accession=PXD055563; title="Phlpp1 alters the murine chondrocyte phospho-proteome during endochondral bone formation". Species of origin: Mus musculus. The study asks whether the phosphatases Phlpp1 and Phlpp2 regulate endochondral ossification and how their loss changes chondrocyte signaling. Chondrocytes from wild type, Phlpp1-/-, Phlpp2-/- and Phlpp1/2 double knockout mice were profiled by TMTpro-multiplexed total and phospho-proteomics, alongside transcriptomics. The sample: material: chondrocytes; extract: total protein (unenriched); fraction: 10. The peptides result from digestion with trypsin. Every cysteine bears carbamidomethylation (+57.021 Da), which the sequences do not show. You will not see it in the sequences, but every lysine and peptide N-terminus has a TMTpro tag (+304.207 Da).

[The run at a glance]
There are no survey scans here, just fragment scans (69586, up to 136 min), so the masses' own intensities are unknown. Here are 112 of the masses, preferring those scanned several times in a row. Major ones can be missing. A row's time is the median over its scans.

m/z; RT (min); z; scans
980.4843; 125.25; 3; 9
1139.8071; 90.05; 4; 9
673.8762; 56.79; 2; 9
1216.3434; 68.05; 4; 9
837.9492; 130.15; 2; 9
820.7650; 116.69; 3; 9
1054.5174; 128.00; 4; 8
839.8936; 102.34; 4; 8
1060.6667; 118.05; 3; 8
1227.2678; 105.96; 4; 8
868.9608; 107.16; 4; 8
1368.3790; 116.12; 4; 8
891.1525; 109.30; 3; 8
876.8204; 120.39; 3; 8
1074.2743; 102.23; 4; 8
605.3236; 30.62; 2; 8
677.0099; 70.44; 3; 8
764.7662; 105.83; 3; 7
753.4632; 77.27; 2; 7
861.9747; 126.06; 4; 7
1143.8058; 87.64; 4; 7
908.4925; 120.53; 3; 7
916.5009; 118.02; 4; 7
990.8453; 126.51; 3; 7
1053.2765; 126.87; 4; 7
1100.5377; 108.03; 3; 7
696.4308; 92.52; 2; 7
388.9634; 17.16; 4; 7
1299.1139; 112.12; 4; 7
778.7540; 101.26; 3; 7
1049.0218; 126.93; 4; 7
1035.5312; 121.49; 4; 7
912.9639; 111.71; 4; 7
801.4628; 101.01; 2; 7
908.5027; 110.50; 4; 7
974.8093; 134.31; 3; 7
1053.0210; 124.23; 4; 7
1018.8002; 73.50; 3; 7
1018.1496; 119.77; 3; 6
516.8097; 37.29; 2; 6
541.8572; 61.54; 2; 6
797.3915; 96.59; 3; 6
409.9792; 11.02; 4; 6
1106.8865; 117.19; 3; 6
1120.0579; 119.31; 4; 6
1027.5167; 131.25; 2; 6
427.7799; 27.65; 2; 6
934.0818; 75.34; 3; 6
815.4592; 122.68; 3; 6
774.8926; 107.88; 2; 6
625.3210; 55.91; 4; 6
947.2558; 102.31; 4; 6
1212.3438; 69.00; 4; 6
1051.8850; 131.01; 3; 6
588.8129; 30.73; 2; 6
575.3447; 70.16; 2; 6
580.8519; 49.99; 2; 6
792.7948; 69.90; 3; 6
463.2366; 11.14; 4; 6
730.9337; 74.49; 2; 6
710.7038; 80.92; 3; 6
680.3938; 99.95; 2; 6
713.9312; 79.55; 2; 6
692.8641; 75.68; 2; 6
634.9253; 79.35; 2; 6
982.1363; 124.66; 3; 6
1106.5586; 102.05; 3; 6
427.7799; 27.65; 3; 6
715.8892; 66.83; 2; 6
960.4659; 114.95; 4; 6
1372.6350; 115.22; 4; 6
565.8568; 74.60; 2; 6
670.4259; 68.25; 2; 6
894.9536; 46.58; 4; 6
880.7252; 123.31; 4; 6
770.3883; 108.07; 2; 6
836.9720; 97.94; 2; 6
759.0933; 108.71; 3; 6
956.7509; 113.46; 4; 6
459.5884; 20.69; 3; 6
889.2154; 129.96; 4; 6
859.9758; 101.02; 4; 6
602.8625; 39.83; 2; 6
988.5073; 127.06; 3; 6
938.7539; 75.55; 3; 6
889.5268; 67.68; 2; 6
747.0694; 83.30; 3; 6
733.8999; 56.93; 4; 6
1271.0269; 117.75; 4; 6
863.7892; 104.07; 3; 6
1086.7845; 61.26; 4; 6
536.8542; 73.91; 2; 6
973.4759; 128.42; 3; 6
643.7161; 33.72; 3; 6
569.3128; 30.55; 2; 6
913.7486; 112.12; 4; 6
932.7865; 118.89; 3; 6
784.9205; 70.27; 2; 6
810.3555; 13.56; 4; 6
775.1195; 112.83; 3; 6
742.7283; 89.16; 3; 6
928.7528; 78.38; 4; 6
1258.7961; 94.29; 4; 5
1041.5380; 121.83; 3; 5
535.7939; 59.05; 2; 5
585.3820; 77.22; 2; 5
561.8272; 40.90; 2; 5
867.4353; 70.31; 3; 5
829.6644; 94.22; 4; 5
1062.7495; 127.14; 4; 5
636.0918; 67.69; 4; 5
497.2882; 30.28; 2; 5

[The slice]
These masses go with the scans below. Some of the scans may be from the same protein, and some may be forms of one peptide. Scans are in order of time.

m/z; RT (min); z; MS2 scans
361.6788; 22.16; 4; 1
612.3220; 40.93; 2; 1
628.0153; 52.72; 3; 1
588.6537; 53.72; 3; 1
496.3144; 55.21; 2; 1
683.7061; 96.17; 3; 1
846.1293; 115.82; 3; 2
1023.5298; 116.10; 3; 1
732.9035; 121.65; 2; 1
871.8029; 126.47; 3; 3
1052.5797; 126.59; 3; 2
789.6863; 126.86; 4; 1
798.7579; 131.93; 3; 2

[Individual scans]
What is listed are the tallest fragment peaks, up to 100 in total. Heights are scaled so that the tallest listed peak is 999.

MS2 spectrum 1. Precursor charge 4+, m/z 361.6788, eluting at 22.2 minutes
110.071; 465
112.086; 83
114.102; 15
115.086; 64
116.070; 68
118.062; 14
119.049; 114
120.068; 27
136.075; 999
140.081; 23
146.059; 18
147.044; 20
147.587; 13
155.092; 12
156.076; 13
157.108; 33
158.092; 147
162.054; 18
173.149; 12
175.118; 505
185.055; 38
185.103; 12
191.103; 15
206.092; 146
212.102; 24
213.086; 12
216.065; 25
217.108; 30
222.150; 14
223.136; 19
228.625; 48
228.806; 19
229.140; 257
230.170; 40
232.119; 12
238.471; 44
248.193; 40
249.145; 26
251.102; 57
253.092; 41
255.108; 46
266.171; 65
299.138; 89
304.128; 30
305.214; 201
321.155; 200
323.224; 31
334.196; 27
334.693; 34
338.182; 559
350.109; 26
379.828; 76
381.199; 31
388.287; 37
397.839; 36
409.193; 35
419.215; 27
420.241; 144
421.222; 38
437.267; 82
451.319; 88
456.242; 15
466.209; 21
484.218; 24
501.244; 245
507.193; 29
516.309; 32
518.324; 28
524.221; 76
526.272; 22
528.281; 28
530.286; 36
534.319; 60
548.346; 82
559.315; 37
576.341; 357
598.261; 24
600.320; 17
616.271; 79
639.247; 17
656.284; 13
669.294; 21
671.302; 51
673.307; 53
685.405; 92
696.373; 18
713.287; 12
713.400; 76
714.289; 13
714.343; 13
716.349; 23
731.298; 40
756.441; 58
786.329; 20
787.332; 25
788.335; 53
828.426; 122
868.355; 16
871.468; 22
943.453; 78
Candidate: DRHDDYYR - 0.99
From: Cleavage and polyadenylation specificity factor subunit 6 (Cpsf6, Q6NVF9)
Interpreted peaks: 110.07: H immonium, 112.09: R-NH3 immonium, 136.08: Y immonium, 157.11: y1-H2O, 158.09: y1-NH3, 175.12: y1, 238.47: b3+++, 253.09: internal-HD, 305.21: intact tag, 321.16: y2-NH3, 338.18: y2, 409.19: internal-RHD, 420.24: b1, 484.22: y3-NH3, 501.24: y3, 524.22: internal-RHDD, 548.35: a2, 559.32: b2-NH3, 576.34: b2, 598.26: y4-H2O, 616.27: y4, 685.41: a3, 696.37: b3-NH3, 713.29: y5-H2O, 713.40: b3, 731.30: y5, 828.43: b4, 868.36: y6, 943.45: b5

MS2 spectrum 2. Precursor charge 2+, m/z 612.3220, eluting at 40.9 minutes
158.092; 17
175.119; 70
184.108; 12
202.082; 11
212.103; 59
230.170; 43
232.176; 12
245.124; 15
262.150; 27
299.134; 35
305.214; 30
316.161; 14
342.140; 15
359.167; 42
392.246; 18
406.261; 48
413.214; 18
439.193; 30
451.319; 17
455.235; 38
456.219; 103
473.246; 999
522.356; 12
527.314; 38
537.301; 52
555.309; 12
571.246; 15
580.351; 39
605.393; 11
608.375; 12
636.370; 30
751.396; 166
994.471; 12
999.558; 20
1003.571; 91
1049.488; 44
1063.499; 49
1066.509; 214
Candidate: TMVDPNSR - 0.99
From: Alpha-parvin (Parva, Q9EPC1)
Interpreted peaks: 158.09: y1-NH3, 175.12: y1, 184.11: internal-PN-CO, 202.08: internal-NS, 212.10: internal-PN, 245.12: y2-NH3, 262.15: y2, 299.13: internal-PNS, 305.21: intact tag, 359.17: y3-NH3, 406.26: b1, 455.24: y4-H2O, 456.22: y4-NH3, 473.25: y4, 537.30: b2, 571.25: y5-NH3, 608.38: a3, 636.37: b3, 751.40: b4

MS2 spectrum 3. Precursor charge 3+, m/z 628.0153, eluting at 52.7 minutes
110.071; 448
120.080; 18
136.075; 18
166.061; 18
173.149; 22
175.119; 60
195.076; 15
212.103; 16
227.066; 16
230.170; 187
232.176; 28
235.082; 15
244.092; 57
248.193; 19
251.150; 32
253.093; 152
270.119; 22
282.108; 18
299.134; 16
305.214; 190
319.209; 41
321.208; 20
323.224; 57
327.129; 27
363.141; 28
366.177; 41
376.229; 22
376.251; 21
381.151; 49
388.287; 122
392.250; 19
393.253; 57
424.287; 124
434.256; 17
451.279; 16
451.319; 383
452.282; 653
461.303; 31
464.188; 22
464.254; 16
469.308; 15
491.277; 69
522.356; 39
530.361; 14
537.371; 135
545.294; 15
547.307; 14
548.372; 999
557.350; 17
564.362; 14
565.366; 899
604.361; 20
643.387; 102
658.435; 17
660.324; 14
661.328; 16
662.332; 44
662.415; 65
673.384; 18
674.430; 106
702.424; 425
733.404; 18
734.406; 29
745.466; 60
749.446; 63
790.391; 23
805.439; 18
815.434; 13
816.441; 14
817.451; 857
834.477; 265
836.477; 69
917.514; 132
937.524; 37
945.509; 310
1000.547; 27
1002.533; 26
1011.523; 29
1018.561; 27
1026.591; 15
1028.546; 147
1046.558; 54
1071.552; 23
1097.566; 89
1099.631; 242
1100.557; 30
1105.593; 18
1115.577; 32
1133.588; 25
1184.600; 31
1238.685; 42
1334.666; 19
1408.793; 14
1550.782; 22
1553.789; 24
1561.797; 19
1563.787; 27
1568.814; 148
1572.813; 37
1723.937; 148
Candidate: FIHDQTSSNPK - 0.99
From: Tricarboxylate transport protein, mitochondrial (Slc25a1, Q8JZU2)
Interpreted peaks: 110.07: H immonium, 120.08: F immonium, 212.10: internal-NP, 244.09: internal-DQ, 251.15: internal-IH, 253.09: internal-HD, 299.13: internal-SNP, 305.21: intact tag, 366.18: internal-IHD, 381.15: internal-HDQ, 424.29: a1, 451.32: y1, 452.28: b1, 464.25: b5-H2O++, 530.36: y2-H2O, 537.37: a2, 548.37: y2, 565.37: b2, 662.42: y3, 674.43: a3, 702.42: b3, 749.45: y4, 817.45: b4, 836.48: y5, 917.51: a5, 937.52: y6, 945.51: b5, 1018.56: a6, 1028.55: b6-H2O, 1046.56: b6, 1105.59: a7, 1115.58: b7-H2O, 1133.59: b7, 1334.67: b9

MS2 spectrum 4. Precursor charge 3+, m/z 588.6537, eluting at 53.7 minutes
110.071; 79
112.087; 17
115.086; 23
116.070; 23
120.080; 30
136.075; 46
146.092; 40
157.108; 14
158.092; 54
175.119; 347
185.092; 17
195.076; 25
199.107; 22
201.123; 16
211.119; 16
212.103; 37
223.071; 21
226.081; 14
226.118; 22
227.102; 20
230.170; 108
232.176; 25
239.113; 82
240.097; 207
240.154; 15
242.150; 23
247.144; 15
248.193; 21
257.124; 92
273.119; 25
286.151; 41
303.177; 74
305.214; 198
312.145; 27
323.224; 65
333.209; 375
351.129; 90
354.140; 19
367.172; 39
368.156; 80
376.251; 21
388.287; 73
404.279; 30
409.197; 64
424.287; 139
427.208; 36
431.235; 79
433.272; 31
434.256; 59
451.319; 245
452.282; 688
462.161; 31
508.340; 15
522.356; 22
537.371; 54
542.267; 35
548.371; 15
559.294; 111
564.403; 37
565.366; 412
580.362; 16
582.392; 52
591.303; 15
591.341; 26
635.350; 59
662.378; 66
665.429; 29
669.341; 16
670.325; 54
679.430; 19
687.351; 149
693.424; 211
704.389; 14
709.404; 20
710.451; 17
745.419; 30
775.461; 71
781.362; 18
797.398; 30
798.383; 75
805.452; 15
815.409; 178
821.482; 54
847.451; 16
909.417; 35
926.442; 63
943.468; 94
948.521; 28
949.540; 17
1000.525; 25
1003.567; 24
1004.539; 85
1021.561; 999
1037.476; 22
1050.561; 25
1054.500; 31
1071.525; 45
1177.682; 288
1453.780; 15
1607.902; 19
Candidate: FLQQQQQQQQR - 0.99
From: Cytoplasmic tRNA 2-thiolation protein 2 (Ctu2, Q3U308)
Interpreted peaks: 112.09: R-NH3 immonium, 120.08: F immonium, 157.11: y1-H2O, 158.09: y1-NH3, 175.12: y1, 286.15: y2-NH3, 303.18: y2, 305.21: intact tag, 424.29: a1, 431.24: y3, 452.28: b1, 537.37: a2, 542.27: y4-NH3, 559.29: y4, 565.37: b2, 665.43: a3, 670.33: y5-NH3, 687.35: y5, 693.42: b3, 798.38: y6-NH3, 815.41: y6, 821.48: b4, 926.44: y7-NH3, 943.47: y7, 949.54: b5, 1054.50: y8-NH3, 1071.53: y8

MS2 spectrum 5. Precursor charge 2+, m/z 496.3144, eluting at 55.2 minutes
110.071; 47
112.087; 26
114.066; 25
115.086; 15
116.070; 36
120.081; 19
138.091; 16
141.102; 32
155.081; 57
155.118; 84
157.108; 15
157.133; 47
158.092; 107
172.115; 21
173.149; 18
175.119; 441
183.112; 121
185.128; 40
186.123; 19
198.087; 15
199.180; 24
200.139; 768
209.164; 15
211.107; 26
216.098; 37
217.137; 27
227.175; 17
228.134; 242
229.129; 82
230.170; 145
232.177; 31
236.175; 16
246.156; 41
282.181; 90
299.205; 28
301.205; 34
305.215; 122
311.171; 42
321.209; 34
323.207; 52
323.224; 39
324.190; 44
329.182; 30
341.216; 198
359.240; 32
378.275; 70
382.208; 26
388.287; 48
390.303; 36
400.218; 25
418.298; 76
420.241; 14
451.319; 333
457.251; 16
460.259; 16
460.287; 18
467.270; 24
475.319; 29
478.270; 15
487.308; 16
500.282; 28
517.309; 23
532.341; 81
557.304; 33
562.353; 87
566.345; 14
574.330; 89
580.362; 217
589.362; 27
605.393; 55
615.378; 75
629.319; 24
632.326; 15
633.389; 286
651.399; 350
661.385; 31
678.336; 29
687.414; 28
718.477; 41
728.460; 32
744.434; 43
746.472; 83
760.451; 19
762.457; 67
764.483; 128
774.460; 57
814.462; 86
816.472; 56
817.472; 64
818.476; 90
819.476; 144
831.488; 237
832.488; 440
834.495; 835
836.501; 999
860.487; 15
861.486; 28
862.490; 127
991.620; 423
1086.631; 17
Candidate: LGGTLAR - 0.99
From: Alpha-parvin (Parva, Q9EPC1) (or a close relative)
Interpreted peaks: 112.09: R-NH3 immonium, 157.11: y1-H2O, 158.09: y1-NH3, 175.12: y1, 229.13: y2-NH3, 246.16: y2, 305.22: intact tag, 359.24: y3, 390.30: a1, 418.30: b1, 460.29: y4, 475.32: b2, 487.31: precursor-H2O++, 500.28: y5-NH3, 517.31: y5, 532.34: b3, 557.30: y6-NH3, 574.33: y6, 605.39: a4, 615.38: b4-H2O, 633.39: b4, 718.48: a5, 728.46: b5-H2O, 746.47: b5, 991.62: precursor

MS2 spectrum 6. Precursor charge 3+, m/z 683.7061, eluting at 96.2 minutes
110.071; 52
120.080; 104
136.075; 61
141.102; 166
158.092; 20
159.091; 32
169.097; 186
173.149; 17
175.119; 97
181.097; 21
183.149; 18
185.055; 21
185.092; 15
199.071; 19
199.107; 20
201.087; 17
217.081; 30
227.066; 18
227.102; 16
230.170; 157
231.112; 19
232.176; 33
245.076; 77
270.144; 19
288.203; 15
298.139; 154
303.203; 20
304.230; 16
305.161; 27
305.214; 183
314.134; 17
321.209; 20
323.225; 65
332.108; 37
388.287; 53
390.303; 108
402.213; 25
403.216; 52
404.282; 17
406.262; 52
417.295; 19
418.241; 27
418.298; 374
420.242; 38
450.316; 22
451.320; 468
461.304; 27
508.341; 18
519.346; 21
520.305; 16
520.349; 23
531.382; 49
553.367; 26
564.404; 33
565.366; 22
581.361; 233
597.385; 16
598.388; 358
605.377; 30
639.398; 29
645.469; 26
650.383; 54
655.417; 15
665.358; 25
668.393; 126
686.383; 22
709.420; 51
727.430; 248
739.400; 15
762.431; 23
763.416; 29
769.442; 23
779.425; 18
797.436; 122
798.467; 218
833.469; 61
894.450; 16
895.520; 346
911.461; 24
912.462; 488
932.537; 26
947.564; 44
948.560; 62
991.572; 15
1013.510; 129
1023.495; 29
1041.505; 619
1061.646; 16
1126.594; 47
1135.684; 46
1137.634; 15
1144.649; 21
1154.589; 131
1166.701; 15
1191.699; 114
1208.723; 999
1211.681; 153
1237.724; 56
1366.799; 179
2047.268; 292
Candidate: LYSEDELPAEFK - 0.99
From: Cilia- and flagella-associated protein 20 (Cfap20, Q8BTU1)
Interpreted peaks: 120.08: F immonium, 136.08: Y immonium, 141.10: internal-PA-CO, 169.10: internal-PA, 199.07: internal-SE-H2O, 201.09: internal-AE, 217.08: internal-SE, 227.07: internal-ED-H2O, 245.08: internal-ED, 298.14: internal-PAE, 305.21: intact tag, 332.11: internal-SED, 390.30: a1, 418.30: b1, 451.32: y1, 553.37: a2, 581.36: b2, 598.39: y2, 650.38: b3-H2O, 668.39: b3, 709.42: y3-H2O, 727.43: y3, 769.44: a4, 779.43: b4-H2O, 797.44: b4, 798.47: y4, 894.45: b5-H2O, 895.52: y5, 912.46: b5, 991.57: y6-NH3, 1013.51: a6, 1023.50: b6-H2O, 1041.51: b6, 1126.59: a7, 1154.59: b7

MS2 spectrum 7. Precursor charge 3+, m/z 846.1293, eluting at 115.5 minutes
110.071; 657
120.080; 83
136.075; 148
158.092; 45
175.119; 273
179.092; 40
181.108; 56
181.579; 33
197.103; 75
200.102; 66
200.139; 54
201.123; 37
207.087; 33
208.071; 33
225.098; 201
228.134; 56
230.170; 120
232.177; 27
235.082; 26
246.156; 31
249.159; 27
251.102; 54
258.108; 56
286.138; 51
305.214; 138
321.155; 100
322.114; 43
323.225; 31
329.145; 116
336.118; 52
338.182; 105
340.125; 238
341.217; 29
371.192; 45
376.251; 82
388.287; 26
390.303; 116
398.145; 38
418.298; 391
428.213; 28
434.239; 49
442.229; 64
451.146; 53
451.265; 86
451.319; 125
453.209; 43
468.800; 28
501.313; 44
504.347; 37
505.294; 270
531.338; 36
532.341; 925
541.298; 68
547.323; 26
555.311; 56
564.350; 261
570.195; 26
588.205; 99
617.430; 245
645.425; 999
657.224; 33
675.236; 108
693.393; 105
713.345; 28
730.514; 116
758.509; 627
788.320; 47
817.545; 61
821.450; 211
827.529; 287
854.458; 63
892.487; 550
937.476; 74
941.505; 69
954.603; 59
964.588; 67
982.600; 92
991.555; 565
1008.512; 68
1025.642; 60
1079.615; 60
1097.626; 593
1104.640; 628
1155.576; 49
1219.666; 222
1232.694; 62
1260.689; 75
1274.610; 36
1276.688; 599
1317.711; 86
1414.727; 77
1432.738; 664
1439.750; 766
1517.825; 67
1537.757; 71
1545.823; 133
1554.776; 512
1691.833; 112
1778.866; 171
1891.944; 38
Candidate: INLLSHDYGDIVAQELLYR - 0.99
From: Mesoderm-specific transcript protein (Mest, Q07646)
Interpreted peaks: 110.07: H immonium, 136.08: Y immonium, 158.09: y1-NH3, 175.12: y1, 197.10: internal-SH-CO, 200.10: internal-AQ, 200.14: internal-NL-CO, 201.12: internal-LS, 207.09: internal-SH-H2O, 225.10: internal-SH, 228.13: internal-NL, 258.11: internal-QE, 286.14: internal-GDI, 305.21: intact tag, 321.16: y2-NH3, 322.11: internal-SHD-H2O, 329.15: internal-AQE, 336.12: internal-DYG, 338.18: y2, 340.13: internal-SHD, 341.22: internal-NLL, 371.19: internal-QEL, 390.30: a1, 418.30: b1, 428.21: internal-VAQE, 434.24: y3-NH3, 442.23: internal-AQEL, 451.15: internal-DYGD, 451.27: y3, 453.21: internal-LSHD, 504.35: a2, 532.34: b2, 547.32: y4-NH3, 564.35: y4, 617.43: a3, 645.43: b3, 693.39: y5, 730.51: a4, 758.51: b4, 821.45: y6, 827.53: b5-H2O, 892.49: y7, 937.48: y16-H2O++, 954.60: a6, 964.59: b6-H2O, 982.60: b6, 991.56: y8, 1079.62: b7-H2O, 1097.63: b7, 1104.64: y9, 1219.67: y10, 1232.69: a8, 1260.69: b8, 1276.69: y11, 1317.71: b9, 1414.73: b10-H2O, 1432.74: b10, 1439.75: y12, 1517.83: a11, 1537.76: y13-NH3, 1545.82: b11, 1554.78: y13, 1691.83: y14, 1778.87: y15, 1891.94: y16

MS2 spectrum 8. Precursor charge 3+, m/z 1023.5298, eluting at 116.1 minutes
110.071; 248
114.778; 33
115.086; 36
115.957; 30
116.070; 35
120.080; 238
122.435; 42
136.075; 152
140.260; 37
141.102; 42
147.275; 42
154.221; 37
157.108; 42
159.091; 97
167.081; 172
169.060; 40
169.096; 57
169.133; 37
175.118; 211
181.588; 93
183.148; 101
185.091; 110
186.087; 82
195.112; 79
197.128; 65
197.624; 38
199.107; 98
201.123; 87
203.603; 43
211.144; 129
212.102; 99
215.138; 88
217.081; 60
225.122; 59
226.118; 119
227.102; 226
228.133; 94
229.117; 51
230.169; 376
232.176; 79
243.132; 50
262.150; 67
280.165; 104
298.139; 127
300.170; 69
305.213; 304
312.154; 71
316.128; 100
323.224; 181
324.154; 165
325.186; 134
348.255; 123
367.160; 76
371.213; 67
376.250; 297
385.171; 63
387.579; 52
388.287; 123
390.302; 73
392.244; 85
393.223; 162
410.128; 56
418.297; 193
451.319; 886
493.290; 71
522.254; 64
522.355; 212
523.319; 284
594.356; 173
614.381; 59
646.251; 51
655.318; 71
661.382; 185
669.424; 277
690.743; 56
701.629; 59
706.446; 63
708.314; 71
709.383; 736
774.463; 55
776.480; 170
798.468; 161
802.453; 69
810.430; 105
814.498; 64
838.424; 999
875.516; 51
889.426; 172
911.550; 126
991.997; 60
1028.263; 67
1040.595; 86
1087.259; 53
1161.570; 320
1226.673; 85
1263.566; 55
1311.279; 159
Candidate: AFADEPPEPEASPSLWEIEFAK - 0.99
From: Small ribosomal subunit protein mS31 (Mrps31, Q61733)
Interpreted peaks: 120.08: F immonium, 159.09: W immonium, 167.08: internal-SP-H2O, 185.09: internal-SP, 195.11: internal-PP, 199.11: internal-EP-CO, 201.12: internal-SL, 215.14: internal-EI-CO, 225.12: internal-EI-H2O, 227.10: internal-EP, 243.13: internal-EI, 298.14: internal-PEA, 300.17: internal-LW, 305.21: intact tag, 316.13: internal-WE, 324.15: internal-EPP, 348.26: a1, 376.25: b1, 385.17: internal-PEAS, 451.32: y1, 522.36: y2, 523.32: b2, 594.36: b3, 661.38: y8-H2O++, 669.42: y3, 709.38: b4, 798.47: y4, 810.43: a5, 838.42: b5, 911.55: y5, 1040.60: y6, 1161.57: b8, 1226.67: y7

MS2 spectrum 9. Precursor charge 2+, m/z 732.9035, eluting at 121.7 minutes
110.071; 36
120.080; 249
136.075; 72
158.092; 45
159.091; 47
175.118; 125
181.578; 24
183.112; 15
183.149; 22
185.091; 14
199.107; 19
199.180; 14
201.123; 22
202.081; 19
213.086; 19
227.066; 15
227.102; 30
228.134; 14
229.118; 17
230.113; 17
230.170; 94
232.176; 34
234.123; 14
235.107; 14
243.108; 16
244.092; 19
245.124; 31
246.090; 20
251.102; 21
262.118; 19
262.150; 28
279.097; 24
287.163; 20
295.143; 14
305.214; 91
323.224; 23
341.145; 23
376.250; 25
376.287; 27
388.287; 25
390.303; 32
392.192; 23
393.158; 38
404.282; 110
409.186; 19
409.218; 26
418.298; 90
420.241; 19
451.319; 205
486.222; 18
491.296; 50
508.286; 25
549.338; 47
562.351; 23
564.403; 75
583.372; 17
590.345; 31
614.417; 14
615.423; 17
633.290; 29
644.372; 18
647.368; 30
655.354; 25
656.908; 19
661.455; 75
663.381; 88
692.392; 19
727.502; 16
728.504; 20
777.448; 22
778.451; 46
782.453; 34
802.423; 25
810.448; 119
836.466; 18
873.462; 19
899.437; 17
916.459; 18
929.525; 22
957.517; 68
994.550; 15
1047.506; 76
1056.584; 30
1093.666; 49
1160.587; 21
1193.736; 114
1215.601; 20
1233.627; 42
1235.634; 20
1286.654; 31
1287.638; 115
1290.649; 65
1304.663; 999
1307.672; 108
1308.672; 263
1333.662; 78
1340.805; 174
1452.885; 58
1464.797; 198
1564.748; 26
Candidate: LMNFFVFSR - 0.99
From: Mesoderm-specific transcript protein (Mest, Q07646)
Interpreted peaks: 120.08: F immonium, 158.09: y1-NH3, 175.12: y1, 245.12: y2-NH3, 262.15: y2, 305.21: intact tag, 390.30: a1, 392.19: y3-NH3, 393.16: internal-MNF, 409.19: internal-NFF, 409.22: y3, 418.30: b1, 508.29: y4, 549.34: b2, 655.35: y5, 663.38: b3, 782.45: a4, 802.42: y6, 810.45: b4, 899.44: y7-NH3, 916.46: y7, 929.53: a5, 957.52: b5, 1047.51: y8, 1056.58: b6, 1464.80: precursor

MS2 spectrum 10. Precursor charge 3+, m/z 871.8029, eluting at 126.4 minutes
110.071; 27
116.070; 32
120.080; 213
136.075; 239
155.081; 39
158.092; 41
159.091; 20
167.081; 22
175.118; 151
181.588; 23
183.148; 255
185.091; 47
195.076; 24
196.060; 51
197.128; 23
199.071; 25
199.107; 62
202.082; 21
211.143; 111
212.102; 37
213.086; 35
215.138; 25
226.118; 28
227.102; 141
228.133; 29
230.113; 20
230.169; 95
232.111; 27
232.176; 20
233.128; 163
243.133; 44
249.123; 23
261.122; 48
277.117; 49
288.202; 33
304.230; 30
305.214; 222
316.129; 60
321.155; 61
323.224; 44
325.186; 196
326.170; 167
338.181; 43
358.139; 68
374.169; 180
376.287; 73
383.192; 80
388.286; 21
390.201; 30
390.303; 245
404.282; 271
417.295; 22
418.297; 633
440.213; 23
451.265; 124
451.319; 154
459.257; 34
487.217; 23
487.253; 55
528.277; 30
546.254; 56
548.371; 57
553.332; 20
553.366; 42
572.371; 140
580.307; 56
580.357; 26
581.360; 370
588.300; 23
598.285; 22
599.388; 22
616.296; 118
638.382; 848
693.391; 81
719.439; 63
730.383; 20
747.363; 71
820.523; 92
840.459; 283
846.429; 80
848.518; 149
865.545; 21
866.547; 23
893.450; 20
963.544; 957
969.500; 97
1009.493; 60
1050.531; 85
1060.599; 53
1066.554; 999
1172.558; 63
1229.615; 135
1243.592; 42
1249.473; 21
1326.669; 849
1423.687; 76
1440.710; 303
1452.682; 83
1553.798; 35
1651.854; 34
Candidate: IYGPLDPINPYPEFLELYR - 0.99
From: Mesoderm-specific transcript protein (Mest, Q07646)
Interpreted peaks: 120.08: F immonium, 136.08: Y immonium, 155.08: internal-GP, 158.09: y1-NH3, 175.12: y1, 183.15: internal-PL-CO, 185.09: internal-DP-CO, 199.11: internal-PE-CO, 211.14: internal-PL, 212.10: internal-NP, 213.09: internal-DP, 215.14: internal-LE-CO, 227.10: internal-PE, 228.13: internal-IN, 233.13: internal-PY-CO, 243.13: internal-LE, 249.12: internal-EF-CO, 261.12: internal-PY, 277.12: internal-EF, 305.21: intact tag, 321.16: y2-NH3, 325.19: internal-PIN, 326.17: internal-PLD, 338.18: y2, 374.17: internal-PEF, 383.19: internal-GPLD, 390.20: internal-EFL, 390.30: a1, 418.30: b1, 440.21: internal-DPIN, 451.27: y3, 487.22: internal-PYPE, 487.25: internal-PEFL, 553.37: a2, 580.31: y4, 581.36: b2, 616.30: internal-PEFLE, 638.38: b3, 693.39: y5, 820.52: a5, 840.46: y6, 848.52: b5, 963.54: b6, 969.50: y7, 1060.60: b7, 1066.55: y8, 1229.62: y9, 1326.67: y10, 1423.69: y11-NH3, 1440.71: y11, 1553.80: y12

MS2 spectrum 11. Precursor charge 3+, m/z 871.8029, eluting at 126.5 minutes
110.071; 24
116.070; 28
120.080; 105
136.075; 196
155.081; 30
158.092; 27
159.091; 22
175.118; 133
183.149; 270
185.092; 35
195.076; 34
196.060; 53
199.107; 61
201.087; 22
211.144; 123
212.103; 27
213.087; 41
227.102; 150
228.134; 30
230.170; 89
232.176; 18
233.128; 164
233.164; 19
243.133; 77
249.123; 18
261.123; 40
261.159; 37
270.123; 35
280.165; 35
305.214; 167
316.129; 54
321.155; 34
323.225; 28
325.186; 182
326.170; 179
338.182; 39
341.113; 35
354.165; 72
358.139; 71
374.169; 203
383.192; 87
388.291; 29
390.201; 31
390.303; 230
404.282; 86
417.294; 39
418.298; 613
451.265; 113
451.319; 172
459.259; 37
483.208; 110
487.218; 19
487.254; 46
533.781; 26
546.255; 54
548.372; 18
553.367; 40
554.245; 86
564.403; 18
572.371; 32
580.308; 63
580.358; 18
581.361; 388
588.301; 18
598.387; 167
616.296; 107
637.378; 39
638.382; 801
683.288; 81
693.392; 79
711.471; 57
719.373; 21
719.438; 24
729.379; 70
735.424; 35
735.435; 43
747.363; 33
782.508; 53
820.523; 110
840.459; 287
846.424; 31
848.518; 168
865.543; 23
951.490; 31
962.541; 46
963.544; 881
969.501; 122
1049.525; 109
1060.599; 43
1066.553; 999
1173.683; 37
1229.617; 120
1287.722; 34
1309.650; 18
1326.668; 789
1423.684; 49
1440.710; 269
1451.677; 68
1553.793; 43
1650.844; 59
The same precursor as scan 10 and at about the same time. Recurring here: that scan's y5, y6, y7, y8, y9, y10, y11 and y12.
Candidate: IYGPLDPINPYPEFLELYR - 0.99
From: Mesoderm-specific transcript protein (Mest, Q07646)
Interpreted peaks: 120.08: F immonium, 136.08: Y immonium, 155.08: internal-GP, 158.09: y1-NH3, 175.12: y1, 183.15: internal-PL-CO, 185.09: internal-DP-CO, 199.11: internal-PE-CO, 211.14: internal-PL, 212.10: internal-NP, 213.09: internal-DP, 227.10: internal-PE, 228.13: internal-IN, 233.13: internal-PY-CO, 233.16: internal-FL-CO, 243.13: internal-LE, 261.12: internal-PY, 261.16: internal-FL, 305.21: intact tag, 321.16: y2-NH3, 325.19: internal-PIN, 326.17: internal-PLD, 338.18: y2, 374.17: internal-PEF, 383.19: internal-GPLD, 390.20: internal-EFL, 390.30: a1, 418.30: b1, 451.27: y3, 487.22: internal-PYPE, 487.25: internal-PEFL, 533.78: y8++, 553.37: a2, 580.31: y4, 581.36: b2, 616.30: internal-PEFLE, 638.38: b3, 693.39: y5, 729.38: internal-PEFLEL, 735.44: b4, 820.52: a5, 840.46: y6, 848.52: b5, 951.49: y7-H2O, 963.54: b6, 969.50: y7, 1049.53: y8-NH3, 1060.60: b7, 1066.55: y8, 1173.68: b8, 1229.62: y9, 1287.72: b9, 1309.65: y10-NH3, 1326.67: y10, 1423.68: y11-NH3, 1440.71: y11, 1553.79: y12, 1650.84: y13

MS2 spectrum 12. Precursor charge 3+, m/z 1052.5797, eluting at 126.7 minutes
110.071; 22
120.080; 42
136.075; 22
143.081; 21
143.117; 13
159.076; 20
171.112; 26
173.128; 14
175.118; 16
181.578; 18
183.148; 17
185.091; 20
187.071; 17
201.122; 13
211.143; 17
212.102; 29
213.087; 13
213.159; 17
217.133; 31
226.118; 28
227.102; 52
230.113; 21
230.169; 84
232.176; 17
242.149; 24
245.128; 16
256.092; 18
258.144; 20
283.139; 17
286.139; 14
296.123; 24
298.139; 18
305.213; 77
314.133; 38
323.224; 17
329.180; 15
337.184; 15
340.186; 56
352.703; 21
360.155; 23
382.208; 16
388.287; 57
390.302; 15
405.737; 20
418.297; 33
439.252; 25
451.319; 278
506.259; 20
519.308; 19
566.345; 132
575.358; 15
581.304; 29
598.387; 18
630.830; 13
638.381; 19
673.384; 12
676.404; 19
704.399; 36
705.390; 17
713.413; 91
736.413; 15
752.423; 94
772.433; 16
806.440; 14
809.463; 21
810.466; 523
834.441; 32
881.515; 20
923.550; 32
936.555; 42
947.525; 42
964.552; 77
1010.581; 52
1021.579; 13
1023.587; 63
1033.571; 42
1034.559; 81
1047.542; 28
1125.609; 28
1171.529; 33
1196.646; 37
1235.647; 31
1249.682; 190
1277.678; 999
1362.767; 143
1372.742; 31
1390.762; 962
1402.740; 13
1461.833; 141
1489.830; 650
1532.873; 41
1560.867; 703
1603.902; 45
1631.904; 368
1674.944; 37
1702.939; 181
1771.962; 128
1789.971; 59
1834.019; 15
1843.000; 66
Candidate: RNEFLSPELVAAASAVADSLPFDK - 0.99
From: Small ribosomal subunit protein mS31 (Mrps31, Q61733)
Interpreted peaks: 120.08: F immonium, 143.08: internal-AA, 143.12: internal-VA-CO, 159.08: internal-AS, 171.11: internal-VA, 173.13: internal-LS-CO, 183.15: internal-LP-CO, 185.09: internal-SP, 187.07: internal-AD, 201.12: internal-LS, 211.14: internal-LP, 212.10: internal-AAS-H2O, 213.16: internal-LV, 217.13: internal-PF-CO, 227.10: internal-PE, 230.11: internal-AAS, 242.15: internal-VAA, 245.13: internal-PF, 258.14: internal-SAV, 286.14: internal-VAD, 296.12: internal-SPE-H2O, 305.21: intact tag, 314.13: internal-SPE, 329.18: internal-ASAV, 340.19: internal-PEL, 352.70: b3++, 360.16: internal-PFD, 405.74: y4++, 439.25: internal-PELV, 451.32: y1, 566.35: y2, 575.36: b2, 630.83: b8-NH3++, 676.40: a3, 704.40: b3, 713.41: y3, 736.41: b10-H2O++, 810.47: y4, 834.44: b4-NH3, 923.55: y5, 936.56: a5, 947.53: b5-NH3, 964.55: b5, 1010.58: y6, 1033.57: b6-H2O, 1034.56: b6-NH3, 1125.61: y7, 1196.65: y8, 1249.68: a8, 1277.68: b8, 1362.77: a9, 1372.74: b9-H2O, 1390.76: b9, 1461.83: a10, 1489.83: b10, 1532.87: a11, 1560.87: b11, 1603.90: a12, 1631.90: b12, 1674.94: a13, 1702.94: b13, 1771.96: b14-H2O, 1789.97: b14, 1843.00: b15-H2O

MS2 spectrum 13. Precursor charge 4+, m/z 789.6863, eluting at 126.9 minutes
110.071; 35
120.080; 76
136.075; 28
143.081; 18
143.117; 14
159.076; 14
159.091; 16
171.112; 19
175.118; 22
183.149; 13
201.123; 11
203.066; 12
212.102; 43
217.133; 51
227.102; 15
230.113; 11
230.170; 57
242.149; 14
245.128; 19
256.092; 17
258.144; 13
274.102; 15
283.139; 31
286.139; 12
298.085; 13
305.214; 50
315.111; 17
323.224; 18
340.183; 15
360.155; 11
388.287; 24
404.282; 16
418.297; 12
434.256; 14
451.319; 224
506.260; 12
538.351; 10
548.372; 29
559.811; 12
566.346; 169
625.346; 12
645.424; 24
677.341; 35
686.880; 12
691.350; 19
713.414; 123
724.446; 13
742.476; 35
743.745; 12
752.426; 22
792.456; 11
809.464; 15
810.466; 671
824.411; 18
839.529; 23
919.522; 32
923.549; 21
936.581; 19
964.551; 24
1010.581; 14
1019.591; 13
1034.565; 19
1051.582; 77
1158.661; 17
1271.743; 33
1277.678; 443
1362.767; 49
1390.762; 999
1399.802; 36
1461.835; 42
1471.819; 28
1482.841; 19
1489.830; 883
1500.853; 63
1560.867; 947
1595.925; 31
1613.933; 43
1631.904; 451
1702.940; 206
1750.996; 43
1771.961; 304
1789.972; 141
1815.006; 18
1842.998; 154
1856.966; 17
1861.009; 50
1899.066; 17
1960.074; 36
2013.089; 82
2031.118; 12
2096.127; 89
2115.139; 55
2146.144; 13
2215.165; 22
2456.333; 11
The same neutral mass as scan 12, at another charge and at about the same time. The peaks in common include scan 12's b13, b14, y1, y2, y3, y4, y5 and y6.
Candidate: RNEFLSPELVAAASAVADSLPFDK - 0.99
From: Small ribosomal subunit protein mS31 (Mrps31, Q61733)
Interpreted peaks: 120.08: F immonium, 143.08: internal-AA, 143.12: internal-VA-CO, 159.08: internal-AS, 171.11: internal-VA, 201.12: internal-LS, 203.07: internal-DS, 212.10: internal-AAS-H2O, 217.13: internal-PF-CO, 227.10: internal-PE, 230.11: internal-AAS, 242.15: internal-VAA, 245.13: internal-PF, 256.09: internal-ADS-H2O, 258.14: internal-SAV, 274.10: internal-ADS, 286.14: internal-VAD, 305.21: intact tag, 340.18: internal-PEL, 360.16: internal-PFD, 451.32: y1, 566.35: y2, 686.88: b9-H2O++, 713.41: y3, 792.46: y4-H2O, 810.47: y4, 923.55: y5, 964.55: b5, 1010.58: y6, 1034.57: b6-NH3, 1051.58: b6, 1277.68: b8, 1362.77: a9, 1390.76: b9, 1461.84: a10, 1471.82: b10-H2O, 1489.83: b10, 1560.87: b11, 1631.90: b12, 1702.94: b13, 1771.96: b14-H2O, 1789.97: b14, 1843.00: b15-H2O, 1861.01: b15, 1960.07: b16, 2013.09: b17-H2O, 2031.12: b17, 2146.14: b18, 2215.17: b19-H2O

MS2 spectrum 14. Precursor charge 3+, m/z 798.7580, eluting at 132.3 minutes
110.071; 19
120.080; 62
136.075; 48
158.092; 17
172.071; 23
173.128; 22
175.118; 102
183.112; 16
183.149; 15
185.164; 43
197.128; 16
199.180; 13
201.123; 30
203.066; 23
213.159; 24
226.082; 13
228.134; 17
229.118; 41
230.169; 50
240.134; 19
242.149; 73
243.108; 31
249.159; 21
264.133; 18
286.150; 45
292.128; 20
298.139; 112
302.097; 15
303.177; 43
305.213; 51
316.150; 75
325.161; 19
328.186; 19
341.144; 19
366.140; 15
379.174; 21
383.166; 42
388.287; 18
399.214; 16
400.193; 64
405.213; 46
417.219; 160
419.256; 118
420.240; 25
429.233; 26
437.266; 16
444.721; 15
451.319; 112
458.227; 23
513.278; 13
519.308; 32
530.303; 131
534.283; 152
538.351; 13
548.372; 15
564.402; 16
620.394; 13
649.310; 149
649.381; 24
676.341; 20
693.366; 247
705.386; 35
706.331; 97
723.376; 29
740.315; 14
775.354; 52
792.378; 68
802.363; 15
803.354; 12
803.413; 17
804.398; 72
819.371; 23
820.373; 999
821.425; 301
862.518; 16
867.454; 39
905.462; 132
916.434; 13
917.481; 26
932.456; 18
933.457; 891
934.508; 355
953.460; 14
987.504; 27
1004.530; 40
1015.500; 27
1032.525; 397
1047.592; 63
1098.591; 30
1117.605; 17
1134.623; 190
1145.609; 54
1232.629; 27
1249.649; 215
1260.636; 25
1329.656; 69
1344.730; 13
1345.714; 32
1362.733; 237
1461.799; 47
Candidate: NN[Deamidated]DGNLVIDSLLQYINQR - 0.75; or N[Deamidated]NDGNLVIDSLLQYINQR - 0.20
These differ only in where the modification sits.
From: Mesoderm-specific transcript protein (Mest, Q07646)
Interpreted peaks, taking the likeliest candidate: 136.08: Y immonium, 158.09: y1-NH3, 172.07: internal-GN, 173.13: internal-SL-CO, 175.12: y1, 183.11: internal-SL-H2O, 185.16: internal-LV-CO, 201.12: internal-SL, 203.07: internal-DS, 213.16: internal-LV, 228.13: internal-NL, 229.12: internal-ID, 242.15: internal-LQ, 243.11: internal-NQ, 264.13: internal-QY-CO, 286.15: y2-NH3, 292.13: internal-QY, 298.14: internal-IDS-H2O, 303.18: y2, 305.21: intact tag, 316.15: internal-IDS, 328.19: internal-VID, 400.19: y3-NH3, 405.21: internal-LQY, 417.22: y3, 419.26: b1, 429.23: internal-IDSL, 513.28: y4-NH3, 530.30: y4, 534.28: b2, 649.31: b3, 676.34: y5-NH3, 693.37: y5, 706.33: b4, 792.38: a5, 802.36: b5-H2O, 803.35: b5-NH3, 804.40: y6-NH3, 820.37: b5, 821.43: y6, 905.46: a6, 916.43: b6-NH3, 917.48: y7-NH3, 933.46: b6, 934.51: y7, 1004.53: a7, 1015.50: b7-NH3, 1032.53: b7, 1047.59: y8, 1117.61: y9-NH3, 1134.62: y9, 1145.61: b8, 1232.63: y10-NH3, 1249.65: y10, 1260.64: b9, 1329.66: b10-H2O, 1344.73: y11-H2O, 1345.71: y11-NH3, 1362.73: y11, 1461.80: y12

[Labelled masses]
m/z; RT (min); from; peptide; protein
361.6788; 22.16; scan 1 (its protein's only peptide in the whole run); DRHDDYYR; Cpsf6 (rests on one peptide)
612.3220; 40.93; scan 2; TMVDPNSR; Parva
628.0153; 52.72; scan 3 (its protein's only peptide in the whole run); FIHDQTSSNPK; Slc25a1 (rests on one peptide)
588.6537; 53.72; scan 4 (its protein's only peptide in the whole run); FLQQQQQQQQR; Ctu2 (rests on one peptide)
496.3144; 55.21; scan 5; LGGTLAR; Parva (or a close relative)
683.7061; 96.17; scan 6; LYSEDELPAEFK; Cfap20
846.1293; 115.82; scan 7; INLLSHDYGDIVAQELLYR; Mest
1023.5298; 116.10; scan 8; AFADEPPEPEASPSLWEIEFAK; Mrps31
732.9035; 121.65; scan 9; LMNFFVFSR; Mest
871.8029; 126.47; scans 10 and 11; IYGPLDPINPYPEFLELYR; Mest
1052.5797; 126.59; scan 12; RNEFLSPELVAAASAVADSLPFDK; Mrps31
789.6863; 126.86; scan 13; RNEFLSPELVAAASAVADSLPFDK; Mrps31
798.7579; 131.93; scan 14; NN[Deamidated]DGNLVIDSLLQYINQR (site uncertain); Mest

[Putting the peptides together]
- Scans 2 and 5: 2 peptides of Alpha-parvin (Parva, Q9EPC1). These scans cover residues 33-39 and 82-89 of its 372 residues. 1 of the peptides could also come from a close relative.
- Scans 7, 9, 10, 11 and 14: 4 peptides of Mesoderm-specific transcript protein (Mest, Q07646). These scans cover residues 141-159, 207-215, 241-258 and 279-297 of its 335 residues.
- Scans 8, 12 and 13: 2 peptides of Small ribosomal subunit protein mS31 (Mrps31, Q61733). These scans cover residues 136-159 and 252-273 of its 384 residues.